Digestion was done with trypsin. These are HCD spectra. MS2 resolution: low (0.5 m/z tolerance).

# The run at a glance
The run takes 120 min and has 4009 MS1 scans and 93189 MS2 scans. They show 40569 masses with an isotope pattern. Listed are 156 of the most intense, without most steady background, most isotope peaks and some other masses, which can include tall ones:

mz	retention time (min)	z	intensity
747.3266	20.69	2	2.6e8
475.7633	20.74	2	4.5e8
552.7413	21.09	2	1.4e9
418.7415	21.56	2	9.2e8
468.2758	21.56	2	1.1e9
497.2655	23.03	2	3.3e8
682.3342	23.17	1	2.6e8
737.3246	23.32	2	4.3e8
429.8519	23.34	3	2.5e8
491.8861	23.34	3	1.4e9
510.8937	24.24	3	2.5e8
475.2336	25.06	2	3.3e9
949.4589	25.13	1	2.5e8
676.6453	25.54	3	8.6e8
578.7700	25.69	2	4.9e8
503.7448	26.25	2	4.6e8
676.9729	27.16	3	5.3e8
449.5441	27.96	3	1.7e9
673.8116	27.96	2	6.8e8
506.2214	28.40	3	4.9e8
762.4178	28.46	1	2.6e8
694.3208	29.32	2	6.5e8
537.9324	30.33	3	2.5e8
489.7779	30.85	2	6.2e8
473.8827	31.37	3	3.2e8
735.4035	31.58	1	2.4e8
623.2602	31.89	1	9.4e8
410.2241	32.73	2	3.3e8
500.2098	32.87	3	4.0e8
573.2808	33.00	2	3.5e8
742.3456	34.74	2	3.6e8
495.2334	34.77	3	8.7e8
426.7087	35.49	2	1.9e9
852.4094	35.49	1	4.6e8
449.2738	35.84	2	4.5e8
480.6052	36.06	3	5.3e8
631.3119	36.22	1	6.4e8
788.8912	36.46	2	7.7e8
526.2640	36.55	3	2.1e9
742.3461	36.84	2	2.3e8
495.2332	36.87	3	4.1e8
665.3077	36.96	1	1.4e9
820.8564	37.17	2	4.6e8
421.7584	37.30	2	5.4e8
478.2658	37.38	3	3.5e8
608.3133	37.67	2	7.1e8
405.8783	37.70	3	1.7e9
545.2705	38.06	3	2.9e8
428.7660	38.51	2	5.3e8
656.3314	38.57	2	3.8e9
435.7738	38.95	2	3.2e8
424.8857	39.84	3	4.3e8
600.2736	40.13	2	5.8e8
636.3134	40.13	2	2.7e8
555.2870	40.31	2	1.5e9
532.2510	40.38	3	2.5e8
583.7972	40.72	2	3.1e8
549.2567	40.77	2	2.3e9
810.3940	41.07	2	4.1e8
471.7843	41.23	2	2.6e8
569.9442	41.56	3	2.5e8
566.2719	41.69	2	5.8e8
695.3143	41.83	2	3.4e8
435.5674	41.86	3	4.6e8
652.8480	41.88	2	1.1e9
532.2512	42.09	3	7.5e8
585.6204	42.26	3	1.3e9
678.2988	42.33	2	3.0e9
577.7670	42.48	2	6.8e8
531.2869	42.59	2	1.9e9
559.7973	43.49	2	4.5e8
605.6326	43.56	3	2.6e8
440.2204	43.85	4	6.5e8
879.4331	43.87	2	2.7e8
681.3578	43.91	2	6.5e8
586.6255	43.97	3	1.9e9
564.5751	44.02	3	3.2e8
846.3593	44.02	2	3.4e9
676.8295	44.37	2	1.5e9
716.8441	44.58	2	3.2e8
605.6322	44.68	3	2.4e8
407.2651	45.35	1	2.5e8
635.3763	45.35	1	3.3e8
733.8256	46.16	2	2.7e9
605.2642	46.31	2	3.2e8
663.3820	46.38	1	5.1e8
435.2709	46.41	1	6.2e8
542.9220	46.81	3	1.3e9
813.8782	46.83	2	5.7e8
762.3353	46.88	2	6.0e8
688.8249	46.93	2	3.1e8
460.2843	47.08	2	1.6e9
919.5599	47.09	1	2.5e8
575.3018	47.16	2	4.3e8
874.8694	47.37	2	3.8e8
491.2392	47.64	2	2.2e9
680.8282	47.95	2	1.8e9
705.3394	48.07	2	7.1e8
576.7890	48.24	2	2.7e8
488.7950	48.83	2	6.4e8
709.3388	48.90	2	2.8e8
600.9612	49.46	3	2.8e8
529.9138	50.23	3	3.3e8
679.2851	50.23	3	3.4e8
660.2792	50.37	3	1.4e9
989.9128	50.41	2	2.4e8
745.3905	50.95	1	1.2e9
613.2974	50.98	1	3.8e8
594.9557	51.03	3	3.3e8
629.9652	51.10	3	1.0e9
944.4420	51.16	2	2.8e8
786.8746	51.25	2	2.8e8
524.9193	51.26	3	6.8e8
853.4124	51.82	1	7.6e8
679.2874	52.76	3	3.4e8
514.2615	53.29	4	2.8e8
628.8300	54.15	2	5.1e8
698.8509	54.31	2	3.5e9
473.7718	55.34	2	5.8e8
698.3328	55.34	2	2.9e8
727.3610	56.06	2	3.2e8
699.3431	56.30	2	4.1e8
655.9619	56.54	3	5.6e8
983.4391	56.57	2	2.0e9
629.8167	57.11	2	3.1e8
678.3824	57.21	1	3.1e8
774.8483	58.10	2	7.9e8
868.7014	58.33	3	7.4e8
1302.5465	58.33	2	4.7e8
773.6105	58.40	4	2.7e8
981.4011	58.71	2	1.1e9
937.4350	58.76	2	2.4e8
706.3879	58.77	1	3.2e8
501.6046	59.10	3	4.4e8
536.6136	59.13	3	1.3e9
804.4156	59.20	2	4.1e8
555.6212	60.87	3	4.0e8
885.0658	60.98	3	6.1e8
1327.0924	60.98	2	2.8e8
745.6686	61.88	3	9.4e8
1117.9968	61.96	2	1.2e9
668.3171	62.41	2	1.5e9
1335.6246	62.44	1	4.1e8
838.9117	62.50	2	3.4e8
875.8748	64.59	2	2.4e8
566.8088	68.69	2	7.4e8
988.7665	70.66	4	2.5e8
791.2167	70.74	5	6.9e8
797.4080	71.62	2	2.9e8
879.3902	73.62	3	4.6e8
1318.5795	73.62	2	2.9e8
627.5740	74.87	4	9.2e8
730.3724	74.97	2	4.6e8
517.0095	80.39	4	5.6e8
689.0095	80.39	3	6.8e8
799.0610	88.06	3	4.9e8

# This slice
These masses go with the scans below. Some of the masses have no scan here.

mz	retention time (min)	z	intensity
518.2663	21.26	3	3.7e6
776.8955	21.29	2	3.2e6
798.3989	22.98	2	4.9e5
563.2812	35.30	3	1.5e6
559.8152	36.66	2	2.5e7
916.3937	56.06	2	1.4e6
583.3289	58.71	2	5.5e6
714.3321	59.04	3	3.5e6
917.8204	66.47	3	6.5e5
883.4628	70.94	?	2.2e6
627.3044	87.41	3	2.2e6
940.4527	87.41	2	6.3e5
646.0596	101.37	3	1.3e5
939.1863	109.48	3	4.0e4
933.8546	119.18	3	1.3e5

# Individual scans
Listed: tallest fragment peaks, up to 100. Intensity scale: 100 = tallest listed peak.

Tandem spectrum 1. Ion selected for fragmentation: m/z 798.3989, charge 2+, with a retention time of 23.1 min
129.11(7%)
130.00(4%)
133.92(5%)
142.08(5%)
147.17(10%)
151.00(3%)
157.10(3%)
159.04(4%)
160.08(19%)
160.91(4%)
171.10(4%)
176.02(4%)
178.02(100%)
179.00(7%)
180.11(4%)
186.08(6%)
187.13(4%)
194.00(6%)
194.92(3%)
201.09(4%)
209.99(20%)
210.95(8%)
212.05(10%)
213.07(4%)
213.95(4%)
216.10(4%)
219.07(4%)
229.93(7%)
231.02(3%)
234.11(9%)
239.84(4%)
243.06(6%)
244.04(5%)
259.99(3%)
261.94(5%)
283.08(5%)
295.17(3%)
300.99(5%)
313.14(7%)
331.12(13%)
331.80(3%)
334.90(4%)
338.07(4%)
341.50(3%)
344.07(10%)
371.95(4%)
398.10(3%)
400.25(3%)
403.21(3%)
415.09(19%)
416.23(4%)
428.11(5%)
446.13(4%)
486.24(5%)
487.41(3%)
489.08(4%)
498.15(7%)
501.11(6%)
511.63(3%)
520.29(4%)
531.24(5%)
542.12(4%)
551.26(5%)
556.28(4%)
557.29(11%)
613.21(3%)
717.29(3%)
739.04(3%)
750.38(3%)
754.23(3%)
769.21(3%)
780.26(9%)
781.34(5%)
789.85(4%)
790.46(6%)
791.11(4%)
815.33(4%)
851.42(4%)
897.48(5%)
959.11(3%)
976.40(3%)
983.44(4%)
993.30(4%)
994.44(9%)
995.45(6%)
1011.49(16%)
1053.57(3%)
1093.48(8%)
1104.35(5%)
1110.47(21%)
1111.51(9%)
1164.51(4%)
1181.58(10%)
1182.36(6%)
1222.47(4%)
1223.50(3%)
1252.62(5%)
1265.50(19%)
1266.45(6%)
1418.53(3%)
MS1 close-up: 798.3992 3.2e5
Best hit: [+43.0058]-GENAAVNQRPANPSK
Match confidence: 90%
Annotated peaks: y10 1110.47 | b4 415.09 | b12 1265.50 | y9 1011.49 | y3 331.12 | a6 557.29 | b2-H2O 212.05 | b3 344.07 | y11 1181.58 | y1 147.17 | y2 234.11 | y9-NH3 994.44 | y10 iso1 1111.51 | y10-NH3 1093.48 | y1-H2O 129.11 | y3-H2O 313.14 | b2 229.93 | y9-NH3 iso1 995.45 | b12 iso1 1266.45 | b5 486.24 | y4-NH3 428.11 | y8 897.48 | y12 1252.62 | b4 iso1 416.23 | y2-H2O 216.10 | b9 983.44 | y11-NH3 1164.51 | b4-NH3 398.10 | y6 613.21

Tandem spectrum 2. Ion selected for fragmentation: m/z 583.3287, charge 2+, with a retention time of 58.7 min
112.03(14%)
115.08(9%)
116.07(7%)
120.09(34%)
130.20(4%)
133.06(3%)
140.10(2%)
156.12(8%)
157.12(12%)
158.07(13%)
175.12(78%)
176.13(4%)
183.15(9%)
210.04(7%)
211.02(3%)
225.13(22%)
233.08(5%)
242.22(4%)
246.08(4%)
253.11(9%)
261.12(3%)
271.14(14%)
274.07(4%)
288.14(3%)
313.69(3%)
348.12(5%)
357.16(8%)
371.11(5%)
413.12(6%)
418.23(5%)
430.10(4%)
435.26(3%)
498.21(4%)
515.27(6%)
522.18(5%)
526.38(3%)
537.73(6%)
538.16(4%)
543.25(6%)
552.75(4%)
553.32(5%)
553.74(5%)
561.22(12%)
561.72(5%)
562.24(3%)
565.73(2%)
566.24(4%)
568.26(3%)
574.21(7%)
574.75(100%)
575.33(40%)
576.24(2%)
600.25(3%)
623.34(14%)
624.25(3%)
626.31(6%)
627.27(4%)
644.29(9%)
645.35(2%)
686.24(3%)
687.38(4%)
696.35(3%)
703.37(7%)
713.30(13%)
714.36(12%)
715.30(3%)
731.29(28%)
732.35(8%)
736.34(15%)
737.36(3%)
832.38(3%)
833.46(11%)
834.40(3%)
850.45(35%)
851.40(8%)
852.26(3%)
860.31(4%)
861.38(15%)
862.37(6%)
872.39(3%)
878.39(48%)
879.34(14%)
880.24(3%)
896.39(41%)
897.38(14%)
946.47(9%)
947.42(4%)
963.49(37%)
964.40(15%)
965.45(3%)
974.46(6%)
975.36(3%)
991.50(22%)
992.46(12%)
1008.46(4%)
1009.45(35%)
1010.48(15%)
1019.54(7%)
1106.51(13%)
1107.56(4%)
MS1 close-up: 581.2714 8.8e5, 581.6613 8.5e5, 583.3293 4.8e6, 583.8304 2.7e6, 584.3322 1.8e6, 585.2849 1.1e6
Best hit: RLC[+57.0215]ITSFLR
Match confidence: 99%
Annotated peaks: parent-H2O²⁺ 574.75 | y1 175.12 | b7 878.39 | y7 896.39 | a8 963.49 | a7 850.45 | y8 1009.45 | imm(F) 120.09 | b6 731.29 | b8 991.50 | y8 iso1 1010.48 | y6 736.34 | b7-NH3 861.38 | y5 623.34 | y7 iso1 897.38 | y2-NH3 271.14 | y1-NH3 158.07 | b6-H2O 713.30 | y1-H2O 157.12 | b5 644.29 | b2-NH3 253.11 | b6 iso1 732.35 | a6 703.37 | a4 515.27 | b5-H2O 626.31 | b3-NH3 413.12 | b4 543.25 | b8-NH3 974.46 | b7-NH3 iso1 862.37 | y4 522.18 | y3-NH3 418.23 | b3 430.10 | a2 242.22 | b7-H2O 860.31 | y6 iso1 737.36 | b8-NH3 iso1 975.36 | y3 435.26 | y2 288.14 | y5 iso1 624.25 | b5 iso1 645.35

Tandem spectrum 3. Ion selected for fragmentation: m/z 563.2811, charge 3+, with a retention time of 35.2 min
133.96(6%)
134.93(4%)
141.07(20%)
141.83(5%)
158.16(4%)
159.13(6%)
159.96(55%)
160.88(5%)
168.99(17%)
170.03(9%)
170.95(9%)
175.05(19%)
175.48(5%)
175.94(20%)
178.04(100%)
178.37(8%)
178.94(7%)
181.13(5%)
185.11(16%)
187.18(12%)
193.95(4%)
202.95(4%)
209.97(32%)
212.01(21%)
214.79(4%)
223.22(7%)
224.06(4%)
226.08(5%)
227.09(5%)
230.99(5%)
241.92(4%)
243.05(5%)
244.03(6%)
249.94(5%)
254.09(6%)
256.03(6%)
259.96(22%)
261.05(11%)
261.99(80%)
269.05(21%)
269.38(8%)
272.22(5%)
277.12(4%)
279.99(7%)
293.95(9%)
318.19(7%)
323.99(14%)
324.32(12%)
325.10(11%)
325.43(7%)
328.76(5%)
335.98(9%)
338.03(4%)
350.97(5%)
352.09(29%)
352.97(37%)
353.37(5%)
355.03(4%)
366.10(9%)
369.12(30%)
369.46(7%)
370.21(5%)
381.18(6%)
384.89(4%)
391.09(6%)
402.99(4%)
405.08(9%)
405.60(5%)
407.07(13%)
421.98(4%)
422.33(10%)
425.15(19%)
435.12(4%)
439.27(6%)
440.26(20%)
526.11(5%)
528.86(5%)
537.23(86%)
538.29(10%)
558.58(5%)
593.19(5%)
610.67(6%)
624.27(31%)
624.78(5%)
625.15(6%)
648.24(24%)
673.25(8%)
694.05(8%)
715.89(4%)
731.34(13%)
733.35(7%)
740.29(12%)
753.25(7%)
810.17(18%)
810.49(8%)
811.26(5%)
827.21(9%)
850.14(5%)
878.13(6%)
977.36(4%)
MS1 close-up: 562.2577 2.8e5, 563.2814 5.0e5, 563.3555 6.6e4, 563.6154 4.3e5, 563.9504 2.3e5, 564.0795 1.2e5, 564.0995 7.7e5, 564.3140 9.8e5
Best hit: [+57.0215]-VPAPPETEGESPAPPR
Match confidence: 70%
Annotated peaks: y5 537.23 | y6 624.27 | y3 369.12 | y3-NH3 352.09 | b6 648.24 | y5²⁺ 269.05 | y4 440.26 | y1 175.05 | y3²⁺ 185.11 | b7-H2O 731.34 | y5 iso1 538.29 | y13-H2O²⁺ 673.25 | y7 753.25 | a2 226.08 | y8²⁺ 405.60

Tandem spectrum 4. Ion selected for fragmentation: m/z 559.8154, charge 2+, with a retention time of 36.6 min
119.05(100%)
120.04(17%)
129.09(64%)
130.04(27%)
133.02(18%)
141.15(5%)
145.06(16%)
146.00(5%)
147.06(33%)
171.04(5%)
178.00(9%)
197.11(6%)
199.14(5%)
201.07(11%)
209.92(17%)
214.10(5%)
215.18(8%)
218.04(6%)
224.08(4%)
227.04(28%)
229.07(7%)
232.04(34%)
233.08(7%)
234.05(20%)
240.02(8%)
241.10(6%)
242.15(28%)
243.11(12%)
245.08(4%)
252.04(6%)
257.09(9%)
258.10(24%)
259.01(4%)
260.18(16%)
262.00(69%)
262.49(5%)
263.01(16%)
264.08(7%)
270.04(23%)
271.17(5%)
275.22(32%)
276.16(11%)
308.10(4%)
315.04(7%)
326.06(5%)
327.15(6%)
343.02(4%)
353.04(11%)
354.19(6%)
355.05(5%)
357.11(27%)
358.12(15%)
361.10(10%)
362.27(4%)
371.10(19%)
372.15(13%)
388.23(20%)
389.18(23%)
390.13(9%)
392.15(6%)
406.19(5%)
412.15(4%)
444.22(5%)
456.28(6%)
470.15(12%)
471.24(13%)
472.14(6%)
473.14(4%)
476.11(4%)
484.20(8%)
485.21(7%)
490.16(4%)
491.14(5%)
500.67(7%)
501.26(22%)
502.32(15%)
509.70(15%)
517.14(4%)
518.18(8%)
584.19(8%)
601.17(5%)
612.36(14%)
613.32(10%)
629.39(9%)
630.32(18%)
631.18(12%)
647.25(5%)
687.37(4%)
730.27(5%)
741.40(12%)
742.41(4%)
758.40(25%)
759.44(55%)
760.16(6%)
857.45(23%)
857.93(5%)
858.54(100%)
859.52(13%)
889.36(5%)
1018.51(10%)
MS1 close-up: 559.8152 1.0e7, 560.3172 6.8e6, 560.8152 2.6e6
Best hit: TC[+57.0215]VEQILKK
Match confidence: 99%
Annotated peaks: b2 262.00 | y1-H2O 129.09 | y1 147.06 | y2 275.22 | y6 758.40 | y2-NH3 258.10 | y7 857.45 | y4 501.26 | y3 388.23 | a2 234.05 | y5-NH3 612.36 | y6-NH3 741.40 | b3 361.10 | y5 629.39 | y2-H2O 257.09 | b5-NH3 601.17 | b4 490.16 | y6-NH3 iso1 742.41 | b3-H2O 343.02

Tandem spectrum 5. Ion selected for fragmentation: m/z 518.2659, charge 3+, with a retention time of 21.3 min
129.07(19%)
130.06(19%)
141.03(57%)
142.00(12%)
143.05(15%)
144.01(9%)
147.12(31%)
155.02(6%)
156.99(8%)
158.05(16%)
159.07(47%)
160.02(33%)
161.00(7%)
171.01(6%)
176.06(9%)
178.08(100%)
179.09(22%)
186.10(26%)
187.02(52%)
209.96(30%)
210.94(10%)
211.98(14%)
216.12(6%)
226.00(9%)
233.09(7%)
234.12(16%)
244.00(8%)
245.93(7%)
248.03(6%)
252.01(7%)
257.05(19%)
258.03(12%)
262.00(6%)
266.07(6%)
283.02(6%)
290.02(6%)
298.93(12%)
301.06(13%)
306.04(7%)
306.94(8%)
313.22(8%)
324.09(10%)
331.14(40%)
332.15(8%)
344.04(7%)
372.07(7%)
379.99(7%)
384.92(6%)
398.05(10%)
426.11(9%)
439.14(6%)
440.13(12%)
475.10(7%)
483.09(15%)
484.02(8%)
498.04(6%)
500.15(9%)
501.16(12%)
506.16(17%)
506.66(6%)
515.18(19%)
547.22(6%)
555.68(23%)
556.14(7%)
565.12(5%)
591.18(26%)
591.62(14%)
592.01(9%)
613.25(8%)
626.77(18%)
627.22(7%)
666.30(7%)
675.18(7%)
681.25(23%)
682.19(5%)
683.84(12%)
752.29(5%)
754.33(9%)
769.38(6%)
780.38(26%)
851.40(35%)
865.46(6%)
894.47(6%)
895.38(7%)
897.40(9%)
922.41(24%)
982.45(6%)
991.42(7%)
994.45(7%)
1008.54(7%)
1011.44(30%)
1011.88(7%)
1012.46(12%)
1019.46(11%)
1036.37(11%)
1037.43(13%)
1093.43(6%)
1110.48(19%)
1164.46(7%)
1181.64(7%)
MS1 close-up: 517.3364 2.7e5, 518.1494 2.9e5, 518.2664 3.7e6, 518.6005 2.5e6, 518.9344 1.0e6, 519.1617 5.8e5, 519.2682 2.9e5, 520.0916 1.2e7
Compared with scan 1, this peptide measures about 43.01 Da lighter. Shared peaks include that scan's y1, y2, y3, y6, y8, y9, y10 and y11. Shifted by that mass: that scan's b2 to 187.02, b3 to 301.06, b4 to 372.07.
Best hit: GENAAVNQRPANPSK
Match confidence: 99%
Annotated peaks: b2 187.02 | a2 159.07 | y3 331.14 | y1 147.12 | y9 1011.44 | y11²⁺ 591.18 | b9-H2O 922.41 | y10²⁺ 555.68 | y1-H2O 129.07 | y10 1110.48 | y12²⁺ 626.77 | y9²⁺ 506.16 | y2 234.12 | b10 1037.43 | b3 301.06 | y13²⁺ 683.84 | b10-H2O 1019.46 | b5-NH3 426.11 | y8 897.40 | y3-H2O 313.22 | y6 613.25 | y9-NH3 994.45 | b4 372.07 | y11 1181.64 | y2-H2O 216.12 | y7 769.38 | b3-H2O 283.02

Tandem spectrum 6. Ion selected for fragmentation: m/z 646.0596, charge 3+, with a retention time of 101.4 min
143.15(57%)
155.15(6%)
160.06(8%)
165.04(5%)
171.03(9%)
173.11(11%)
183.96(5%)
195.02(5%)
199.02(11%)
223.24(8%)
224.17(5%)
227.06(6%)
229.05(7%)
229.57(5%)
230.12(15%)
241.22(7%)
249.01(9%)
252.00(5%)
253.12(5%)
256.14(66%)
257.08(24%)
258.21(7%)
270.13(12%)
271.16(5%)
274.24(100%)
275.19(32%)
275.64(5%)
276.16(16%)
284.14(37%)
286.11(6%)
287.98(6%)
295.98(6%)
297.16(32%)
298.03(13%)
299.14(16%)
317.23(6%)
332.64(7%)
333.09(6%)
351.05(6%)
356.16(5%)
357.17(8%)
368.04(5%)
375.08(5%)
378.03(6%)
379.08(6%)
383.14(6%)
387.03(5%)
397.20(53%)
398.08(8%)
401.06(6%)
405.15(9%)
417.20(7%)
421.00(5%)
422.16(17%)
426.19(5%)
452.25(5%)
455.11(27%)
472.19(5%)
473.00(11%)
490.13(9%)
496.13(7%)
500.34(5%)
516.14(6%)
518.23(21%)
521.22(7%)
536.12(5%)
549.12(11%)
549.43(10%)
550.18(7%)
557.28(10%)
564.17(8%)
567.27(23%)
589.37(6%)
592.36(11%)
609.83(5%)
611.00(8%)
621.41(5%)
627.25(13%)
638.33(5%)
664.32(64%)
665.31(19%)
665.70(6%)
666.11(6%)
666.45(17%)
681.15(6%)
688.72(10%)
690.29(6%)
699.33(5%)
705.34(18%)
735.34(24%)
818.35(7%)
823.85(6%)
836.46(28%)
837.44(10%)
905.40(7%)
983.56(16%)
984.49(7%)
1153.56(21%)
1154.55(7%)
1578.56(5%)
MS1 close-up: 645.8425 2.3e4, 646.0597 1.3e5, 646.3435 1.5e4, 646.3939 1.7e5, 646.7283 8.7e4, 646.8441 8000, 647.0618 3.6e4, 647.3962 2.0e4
Best hit: [+57.0215]-LLLSTVVGLFTAPGLHLK
Match confidence: 70%
Annotated peaks: a2 256.14 | y6 664.32 | a1 143.15 | y3 or b3 397.20 | b2 284.14 | y8 836.46 | y7 735.34 | y5 567.27 | y11 1153.56 | y6 iso1 665.31 | b14-H2O²⁺ or b14-NH3²⁺ 705.34 | y9 983.56 | y12²⁺ 627.25 | y3²⁺ or b3²⁺ 199.02 | b11-H2O²⁺ 592.36 | y10²⁺ 549.12 | y8 iso1 837.44 | a5 557.28 | b1 171.03 | y9 iso1 984.49 | y11 iso1 1154.55 | y6²⁺ 332.64

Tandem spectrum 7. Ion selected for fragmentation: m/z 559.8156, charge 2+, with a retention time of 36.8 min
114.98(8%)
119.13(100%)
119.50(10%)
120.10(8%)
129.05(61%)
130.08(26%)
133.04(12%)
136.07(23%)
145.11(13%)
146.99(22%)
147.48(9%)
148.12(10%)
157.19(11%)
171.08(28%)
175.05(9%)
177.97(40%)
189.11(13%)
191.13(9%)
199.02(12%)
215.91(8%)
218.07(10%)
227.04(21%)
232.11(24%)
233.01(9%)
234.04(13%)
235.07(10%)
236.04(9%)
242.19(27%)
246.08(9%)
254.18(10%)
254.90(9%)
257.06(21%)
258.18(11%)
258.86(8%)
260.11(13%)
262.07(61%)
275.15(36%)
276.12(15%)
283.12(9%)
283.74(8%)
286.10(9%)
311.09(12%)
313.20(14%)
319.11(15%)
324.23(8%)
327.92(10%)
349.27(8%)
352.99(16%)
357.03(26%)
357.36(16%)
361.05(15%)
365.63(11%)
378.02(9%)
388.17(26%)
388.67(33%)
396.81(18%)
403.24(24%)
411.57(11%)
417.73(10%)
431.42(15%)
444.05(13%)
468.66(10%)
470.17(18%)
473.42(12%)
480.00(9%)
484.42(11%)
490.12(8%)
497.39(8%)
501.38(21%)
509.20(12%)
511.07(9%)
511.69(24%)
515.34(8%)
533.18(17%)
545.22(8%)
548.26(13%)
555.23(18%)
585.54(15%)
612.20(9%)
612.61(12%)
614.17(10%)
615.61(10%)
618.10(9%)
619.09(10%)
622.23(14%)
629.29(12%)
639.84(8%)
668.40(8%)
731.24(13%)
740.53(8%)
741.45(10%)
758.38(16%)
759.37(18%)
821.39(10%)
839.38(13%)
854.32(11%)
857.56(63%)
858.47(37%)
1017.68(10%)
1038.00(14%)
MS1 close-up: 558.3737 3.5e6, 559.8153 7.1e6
The same precursor as scan 4 and at about the same time. Recurring here: that scan's b2, b3, b4, y2, y4, y6 and y7.
Best hit: TC[+57.0215]VEQILKK
Match confidence: 99%
Annotated peaks: y7 857.56 | y1-H2O 129.05 | b2 262.07 | y7 iso1 858.47 | y2 275.15 | y4 501.38 | y6 758.38 | b3 361.05 | a2 234.04 | b6 731.24 | y6-NH3 741.45 | y8 1017.68 | b4 490.12 | y6-H2O 740.53

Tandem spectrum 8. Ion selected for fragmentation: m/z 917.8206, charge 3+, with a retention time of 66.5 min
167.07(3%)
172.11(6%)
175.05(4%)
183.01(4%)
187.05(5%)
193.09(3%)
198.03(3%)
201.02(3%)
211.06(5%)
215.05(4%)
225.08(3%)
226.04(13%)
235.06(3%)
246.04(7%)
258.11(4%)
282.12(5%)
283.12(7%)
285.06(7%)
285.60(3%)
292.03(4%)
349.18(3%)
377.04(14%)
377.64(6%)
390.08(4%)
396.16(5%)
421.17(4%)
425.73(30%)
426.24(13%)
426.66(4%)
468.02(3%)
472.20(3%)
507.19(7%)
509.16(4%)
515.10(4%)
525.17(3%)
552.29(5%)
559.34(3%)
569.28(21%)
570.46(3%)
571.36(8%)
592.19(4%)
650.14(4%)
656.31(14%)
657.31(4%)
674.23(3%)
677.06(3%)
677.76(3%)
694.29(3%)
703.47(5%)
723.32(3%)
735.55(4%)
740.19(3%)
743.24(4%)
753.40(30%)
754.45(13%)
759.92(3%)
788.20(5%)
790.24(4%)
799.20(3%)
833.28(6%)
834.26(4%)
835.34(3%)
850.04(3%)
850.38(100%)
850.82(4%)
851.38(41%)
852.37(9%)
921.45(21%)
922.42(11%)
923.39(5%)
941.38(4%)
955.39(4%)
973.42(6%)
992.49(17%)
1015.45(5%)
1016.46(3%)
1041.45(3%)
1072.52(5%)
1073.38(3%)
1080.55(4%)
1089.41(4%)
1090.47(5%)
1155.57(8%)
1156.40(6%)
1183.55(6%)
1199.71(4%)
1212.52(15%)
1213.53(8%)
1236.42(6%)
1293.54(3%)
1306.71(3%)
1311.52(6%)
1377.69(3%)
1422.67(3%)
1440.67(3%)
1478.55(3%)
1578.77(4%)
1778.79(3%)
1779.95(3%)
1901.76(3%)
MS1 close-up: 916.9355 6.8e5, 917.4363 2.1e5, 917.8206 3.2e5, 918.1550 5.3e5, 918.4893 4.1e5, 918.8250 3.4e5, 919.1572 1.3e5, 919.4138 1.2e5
Best hit: ELGPQPLTHPLQEVGYAAPPSPPLSR
Match confidence: 99%
Annotated peaks: y8 850.38 | y7 753.40 | y8²⁺ 425.73 | y9 921.45 | y5 569.28 | y10 992.49 | y12 1212.52 | y7²⁺ 377.04 | y7 iso1 754.45 | b2-NH3 226.04 | y9 iso1 922.42 | y12 iso1 1213.53 | y11 1155.57 | b5-H2O 507.19 | b9 973.42 | b11 1183.55 | y11 iso1 1156.40 | b3-H2O 282.12 | y5-NH3 552.29 | b15-H2O 1578.77 | a2 215.05 | y1 175.05 | y4 472.20 | y17 iso1 1779.95 | b2-H2O 225.08 | y5 iso1 570.46 | y17 1778.79 | b5 525.17

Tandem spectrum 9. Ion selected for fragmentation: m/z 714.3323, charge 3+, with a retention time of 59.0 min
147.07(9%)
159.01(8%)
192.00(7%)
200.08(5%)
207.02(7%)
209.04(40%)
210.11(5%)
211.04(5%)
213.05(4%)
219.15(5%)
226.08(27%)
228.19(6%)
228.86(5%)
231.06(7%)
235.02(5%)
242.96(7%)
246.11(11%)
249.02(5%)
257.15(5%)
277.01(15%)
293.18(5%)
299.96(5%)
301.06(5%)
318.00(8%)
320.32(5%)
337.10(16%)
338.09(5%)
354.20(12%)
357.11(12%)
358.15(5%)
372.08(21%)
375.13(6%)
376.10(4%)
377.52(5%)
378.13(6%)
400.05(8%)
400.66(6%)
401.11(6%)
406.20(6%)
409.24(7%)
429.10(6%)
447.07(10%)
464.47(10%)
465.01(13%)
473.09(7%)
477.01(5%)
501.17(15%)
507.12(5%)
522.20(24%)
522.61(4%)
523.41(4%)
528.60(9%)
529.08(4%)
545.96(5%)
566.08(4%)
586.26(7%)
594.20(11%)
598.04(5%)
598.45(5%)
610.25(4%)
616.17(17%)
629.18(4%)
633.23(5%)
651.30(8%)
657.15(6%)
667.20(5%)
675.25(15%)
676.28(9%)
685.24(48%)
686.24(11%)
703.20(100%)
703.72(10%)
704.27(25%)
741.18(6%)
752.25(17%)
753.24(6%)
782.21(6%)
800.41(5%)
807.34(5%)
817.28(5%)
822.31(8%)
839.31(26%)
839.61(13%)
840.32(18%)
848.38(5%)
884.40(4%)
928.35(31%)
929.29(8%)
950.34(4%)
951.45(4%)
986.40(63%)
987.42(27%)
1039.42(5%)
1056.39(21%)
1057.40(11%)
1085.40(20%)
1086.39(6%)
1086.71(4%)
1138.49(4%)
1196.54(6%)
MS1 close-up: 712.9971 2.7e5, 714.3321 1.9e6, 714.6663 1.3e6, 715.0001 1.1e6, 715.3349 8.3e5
Best hit: AHYEDSPQQVFSTEFEVK
Match confidence: 99%
Annotated peaks: b6 703.20 | y8 986.40 | b6-H2O 685.24 | b2 209.04 | b8 928.35 | y8 iso1 987.42 | y7 839.31 | y4 522.20 | b9 1056.39 | b3 372.08 | y9 1085.40 | b5 616.17 | y6 752.25 | b4 501.17 | a6 675.25 | y3-H2O 357.11 | y2 246.11 | b9 iso1 1057.40 | b6-H2O iso1 686.24 | b9²⁺ 528.60 | y1 147.07 | b8 iso1 929.29 | y5 651.30 | y7-NH3 822.31 | b7-H2O 782.21 | y6 iso1 753.24 | y3 375.13 | y9 iso1 1086.39 | y5-H2O 633.23

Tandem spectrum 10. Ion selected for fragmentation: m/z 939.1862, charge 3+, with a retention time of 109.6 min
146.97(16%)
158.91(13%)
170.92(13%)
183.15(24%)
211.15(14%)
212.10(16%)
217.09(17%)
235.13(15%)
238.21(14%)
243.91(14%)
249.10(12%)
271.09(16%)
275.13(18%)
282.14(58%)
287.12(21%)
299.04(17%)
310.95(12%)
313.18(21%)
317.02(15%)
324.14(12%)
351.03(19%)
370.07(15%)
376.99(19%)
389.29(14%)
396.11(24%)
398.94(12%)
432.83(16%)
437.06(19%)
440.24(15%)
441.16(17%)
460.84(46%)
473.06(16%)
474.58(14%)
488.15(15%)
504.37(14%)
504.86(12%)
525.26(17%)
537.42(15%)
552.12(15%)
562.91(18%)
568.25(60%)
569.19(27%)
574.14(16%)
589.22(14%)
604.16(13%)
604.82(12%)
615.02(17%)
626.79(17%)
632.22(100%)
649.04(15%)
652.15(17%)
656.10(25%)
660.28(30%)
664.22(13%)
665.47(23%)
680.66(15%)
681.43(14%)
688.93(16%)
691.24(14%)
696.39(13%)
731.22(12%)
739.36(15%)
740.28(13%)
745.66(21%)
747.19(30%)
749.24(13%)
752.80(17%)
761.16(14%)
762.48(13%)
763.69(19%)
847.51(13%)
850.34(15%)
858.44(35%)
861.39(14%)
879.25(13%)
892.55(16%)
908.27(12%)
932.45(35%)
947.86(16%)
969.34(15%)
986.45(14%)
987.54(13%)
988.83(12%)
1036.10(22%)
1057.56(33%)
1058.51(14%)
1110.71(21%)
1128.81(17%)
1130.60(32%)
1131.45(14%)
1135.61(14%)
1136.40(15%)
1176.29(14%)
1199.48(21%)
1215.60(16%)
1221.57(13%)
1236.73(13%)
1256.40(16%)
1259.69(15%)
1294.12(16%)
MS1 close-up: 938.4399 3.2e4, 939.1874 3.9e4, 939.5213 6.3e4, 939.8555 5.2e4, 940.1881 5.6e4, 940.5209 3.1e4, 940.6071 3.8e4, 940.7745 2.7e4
Best hit: AVFDNISQGVVYLPIAAAQILPALM[+15.9949]GK
Match confidence: 99%
Annotated peaks: y6 632.22 | y8 858.44 | b9 932.45 | y10 1057.56 | b11 1130.60 | b7 747.19 | b6 660.28 | b20²⁺ 1036.10 | y12 1199.48 | y3 351.03 | y1 146.97 | y10 iso1 1058.51 | y9 986.45 | b11 iso1 1131.45 | b2 170.92

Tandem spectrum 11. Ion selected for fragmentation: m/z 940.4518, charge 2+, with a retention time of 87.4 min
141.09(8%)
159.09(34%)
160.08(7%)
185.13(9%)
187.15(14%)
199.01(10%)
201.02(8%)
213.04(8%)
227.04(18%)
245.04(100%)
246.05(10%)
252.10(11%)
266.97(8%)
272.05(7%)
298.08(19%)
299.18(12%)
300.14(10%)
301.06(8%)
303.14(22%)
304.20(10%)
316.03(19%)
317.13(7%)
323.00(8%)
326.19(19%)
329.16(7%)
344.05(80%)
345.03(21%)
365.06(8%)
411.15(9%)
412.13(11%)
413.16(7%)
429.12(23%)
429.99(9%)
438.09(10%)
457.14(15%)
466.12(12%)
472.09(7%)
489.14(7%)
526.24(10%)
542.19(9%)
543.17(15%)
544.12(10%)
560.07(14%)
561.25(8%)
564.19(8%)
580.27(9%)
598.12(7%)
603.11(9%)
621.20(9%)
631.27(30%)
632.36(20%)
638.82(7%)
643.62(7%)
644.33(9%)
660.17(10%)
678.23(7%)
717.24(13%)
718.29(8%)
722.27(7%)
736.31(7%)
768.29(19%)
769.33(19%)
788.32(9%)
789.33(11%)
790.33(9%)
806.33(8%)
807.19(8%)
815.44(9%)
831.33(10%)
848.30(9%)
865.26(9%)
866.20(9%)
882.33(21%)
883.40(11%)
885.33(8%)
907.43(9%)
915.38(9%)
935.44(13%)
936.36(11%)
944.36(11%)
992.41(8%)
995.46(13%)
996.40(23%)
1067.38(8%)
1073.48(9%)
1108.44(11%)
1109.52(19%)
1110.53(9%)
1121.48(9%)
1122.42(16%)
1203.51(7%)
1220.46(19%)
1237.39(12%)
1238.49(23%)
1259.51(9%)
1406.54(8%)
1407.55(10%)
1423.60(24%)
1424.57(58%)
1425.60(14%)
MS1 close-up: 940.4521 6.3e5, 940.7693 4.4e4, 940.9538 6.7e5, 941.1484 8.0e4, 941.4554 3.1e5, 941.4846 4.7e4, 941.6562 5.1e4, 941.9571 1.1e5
Best hit: EDVIWELLNHAQEHF
Match confidence: 99%
Annotated peaks: b2 245.04 | b3 344.05 | imm(W) 159.09 | y5 631.27 | y11 1423.60 | a4 429.12 | y2 303.14 | y7 882.33 | a3 316.03 | y6 768.29 | b2-H2O 227.04 | b4 457.14 | y4-NH3 543.17 | y4 560.07 | y8 995.46 | y9 1108.44 | y7 iso1 883.40 | y7-NH3 865.26 | y4-H2O 542.19 | b7 885.33 | y8-H2O²⁺ 489.14

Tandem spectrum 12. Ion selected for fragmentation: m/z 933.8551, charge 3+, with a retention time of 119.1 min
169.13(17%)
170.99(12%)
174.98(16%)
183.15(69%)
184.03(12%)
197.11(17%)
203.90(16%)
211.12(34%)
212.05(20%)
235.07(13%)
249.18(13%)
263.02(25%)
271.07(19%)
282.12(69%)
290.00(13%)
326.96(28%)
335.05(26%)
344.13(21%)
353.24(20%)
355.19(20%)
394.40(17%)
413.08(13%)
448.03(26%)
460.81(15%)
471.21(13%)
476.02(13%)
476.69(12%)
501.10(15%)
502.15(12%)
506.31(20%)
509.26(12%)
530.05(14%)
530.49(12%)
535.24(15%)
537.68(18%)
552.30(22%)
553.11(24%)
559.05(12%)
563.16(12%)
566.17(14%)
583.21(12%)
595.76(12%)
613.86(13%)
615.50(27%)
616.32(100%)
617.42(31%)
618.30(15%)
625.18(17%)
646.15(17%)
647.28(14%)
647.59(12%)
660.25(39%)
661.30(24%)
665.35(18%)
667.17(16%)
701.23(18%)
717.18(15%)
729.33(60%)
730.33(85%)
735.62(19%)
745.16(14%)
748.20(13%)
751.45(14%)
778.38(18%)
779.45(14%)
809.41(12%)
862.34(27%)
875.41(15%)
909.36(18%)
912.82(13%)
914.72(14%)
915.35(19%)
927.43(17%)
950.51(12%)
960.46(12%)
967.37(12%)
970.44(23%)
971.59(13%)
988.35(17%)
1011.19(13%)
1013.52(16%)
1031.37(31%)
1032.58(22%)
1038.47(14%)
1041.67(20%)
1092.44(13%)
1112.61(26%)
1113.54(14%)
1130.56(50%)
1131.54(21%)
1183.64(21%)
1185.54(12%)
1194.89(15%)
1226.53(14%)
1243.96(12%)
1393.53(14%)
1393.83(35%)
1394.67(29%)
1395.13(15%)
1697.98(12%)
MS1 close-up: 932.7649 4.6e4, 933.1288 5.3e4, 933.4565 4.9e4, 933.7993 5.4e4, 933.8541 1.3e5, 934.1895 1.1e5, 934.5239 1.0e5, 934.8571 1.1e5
Relative to scan 10, this peptide measures about 15.99 Da lighter. The peaks in common include scan 10's b2, b6 and b11. Moved by the same mass: that scan's y3 to 335.05, y6 to 616.32, y9 to 970.44, y10 to 1041.67, y12 to 1183.64.
Best hit: AVFDNISQGVVYLPIAAAQILPALMGK
Match confidence: 99%
Annotated peaks: y6 616.32 | b7-NH3 730.33 | y7 729.33 | b11 1130.56 | b6 660.25 | y14 1393.83 | b10 1031.37 | y6 iso1 617.42 | y14 iso1 1394.67 | y4 448.03 | y11 1112.61 | y3 335.05 | y9 970.44 | b11 iso1 1131.54 | y12 1183.64 | y10 1041.67 | b9-NH3 or b18²⁺ 915.35 | y2 203.90 | b8 875.41 | y5-H2O 501.10 | b5-NH3 530.05 | y11 iso1 1113.54 | y9 iso1 971.59 | b21²⁺ 1092.44 | b2 170.99

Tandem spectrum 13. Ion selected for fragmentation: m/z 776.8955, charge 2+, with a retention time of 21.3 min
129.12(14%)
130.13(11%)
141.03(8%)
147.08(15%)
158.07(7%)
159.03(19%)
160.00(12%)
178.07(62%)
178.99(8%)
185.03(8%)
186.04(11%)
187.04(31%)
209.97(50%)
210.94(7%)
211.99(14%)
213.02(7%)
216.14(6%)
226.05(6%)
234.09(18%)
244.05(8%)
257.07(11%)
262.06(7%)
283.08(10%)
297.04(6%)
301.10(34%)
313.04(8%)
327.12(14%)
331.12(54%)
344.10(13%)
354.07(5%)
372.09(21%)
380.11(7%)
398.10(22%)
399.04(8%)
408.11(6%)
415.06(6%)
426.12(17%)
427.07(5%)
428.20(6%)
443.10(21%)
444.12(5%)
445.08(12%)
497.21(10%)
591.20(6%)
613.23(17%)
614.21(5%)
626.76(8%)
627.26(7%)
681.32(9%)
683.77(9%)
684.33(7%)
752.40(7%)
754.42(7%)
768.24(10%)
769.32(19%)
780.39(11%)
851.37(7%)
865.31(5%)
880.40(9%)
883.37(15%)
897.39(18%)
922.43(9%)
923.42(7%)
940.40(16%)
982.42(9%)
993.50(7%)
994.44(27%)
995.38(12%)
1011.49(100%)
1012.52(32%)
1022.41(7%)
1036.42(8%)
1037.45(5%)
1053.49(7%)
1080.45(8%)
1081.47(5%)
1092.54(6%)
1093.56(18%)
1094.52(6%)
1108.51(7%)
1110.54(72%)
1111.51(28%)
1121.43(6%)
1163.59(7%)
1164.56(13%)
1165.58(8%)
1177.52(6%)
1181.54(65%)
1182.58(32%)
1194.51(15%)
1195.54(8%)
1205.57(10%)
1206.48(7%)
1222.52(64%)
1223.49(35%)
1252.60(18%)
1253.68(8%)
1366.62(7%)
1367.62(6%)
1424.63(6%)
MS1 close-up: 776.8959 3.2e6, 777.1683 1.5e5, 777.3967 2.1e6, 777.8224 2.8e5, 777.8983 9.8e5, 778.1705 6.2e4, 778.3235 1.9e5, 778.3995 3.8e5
The same neutral mass as scan 5, at another charge and at about the same time. Recurring here: that scan's y7, y8, y9, y10, y11, y11²⁺, y12²⁺ and y13²⁺.
Best hit: GENAAVNQRPANPSK
Match confidence: 99%
Annotated peaks: y9 1011.49 | y10 1110.54 | y11 1181.54 | b12 1222.52 | y3 331.12 | b12 iso1 1223.49 | b3 301.10 | y9 iso1 1012.52 | y11 iso1 1182.58 | b2 187.04 | y10 iso1 1111.51 | y9-NH3 994.44 | b4 372.09 | b5 443.10 | y7 769.32 | a2 159.03 | y2 234.09 | y10-NH3 1093.56 | y12 1252.60 | y8 897.39 | y6 613.23 | b5-NH3 426.12 | b9 940.40 | y1 147.08 | a12 1194.51 | y1-H2O 129.12 | y11-NH3 1164.56 | a4 344.10 | y4 445.08 | y9-NH3 iso1 995.38 | b3-H2O 283.08 | b12-NH3 1205.57 | y9-H2O²⁺ 497.21 | y8-NH3 880.40 | b9-H2O 922.43 | y13²⁺ 683.77 | a11 1080.45 | y11-NH3 iso1 1165.58 | y12²⁺ 626.76 | y3-H2O 313.04 | y12 iso1 1253.68 | b12-NH3 iso1 1206.48 | b11 1108.51 | y11-H2O 1163.59 | y7-NH3 752.40 | y9-H2O 993.50 | y13 1366.62 | y2-H2O 216.14 | y10-NH3 iso1 1094.52 | y10-H2O 1092.54 | y13 iso1 1367.62 | a5 415.06 | y4-NH3 428.20 | y11²⁺ 591.20 | b10 1037.45 | b5 iso1 444.12 | b4-H2O 354.07 | y6 iso1 614.21

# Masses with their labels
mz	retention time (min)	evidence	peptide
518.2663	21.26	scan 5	GENAAVNQRPANPSK
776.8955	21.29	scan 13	GENAAVNQRPANPSK
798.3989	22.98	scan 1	[+43.0058]-GENAAVNQRPANPSK
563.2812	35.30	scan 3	[+57.0215]-VPAPPETEGESPAPPR (uncertain)
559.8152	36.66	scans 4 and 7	TC[+57.0215]VEQILKK
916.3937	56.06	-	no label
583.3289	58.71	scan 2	RLC[+57.0215]ITSFLR
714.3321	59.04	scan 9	AHYEDSPQQVFSTEFEVK
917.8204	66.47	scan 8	ELGPQPLTHPLQEVGYAAPPSPPLSR
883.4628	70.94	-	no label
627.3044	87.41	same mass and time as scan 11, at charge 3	EDVIWELLNHAQEHF
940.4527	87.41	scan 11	EDVIWELLNHAQEHF
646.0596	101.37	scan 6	[+57.0215]-LLLSTVVGLFTAPGLHLK (uncertain)
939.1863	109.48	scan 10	AVFDNISQGVVYLPIAAAQILPALM[+15.9949]GK
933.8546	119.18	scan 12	AVFDNISQGVVYLPIAAAQILPALMGK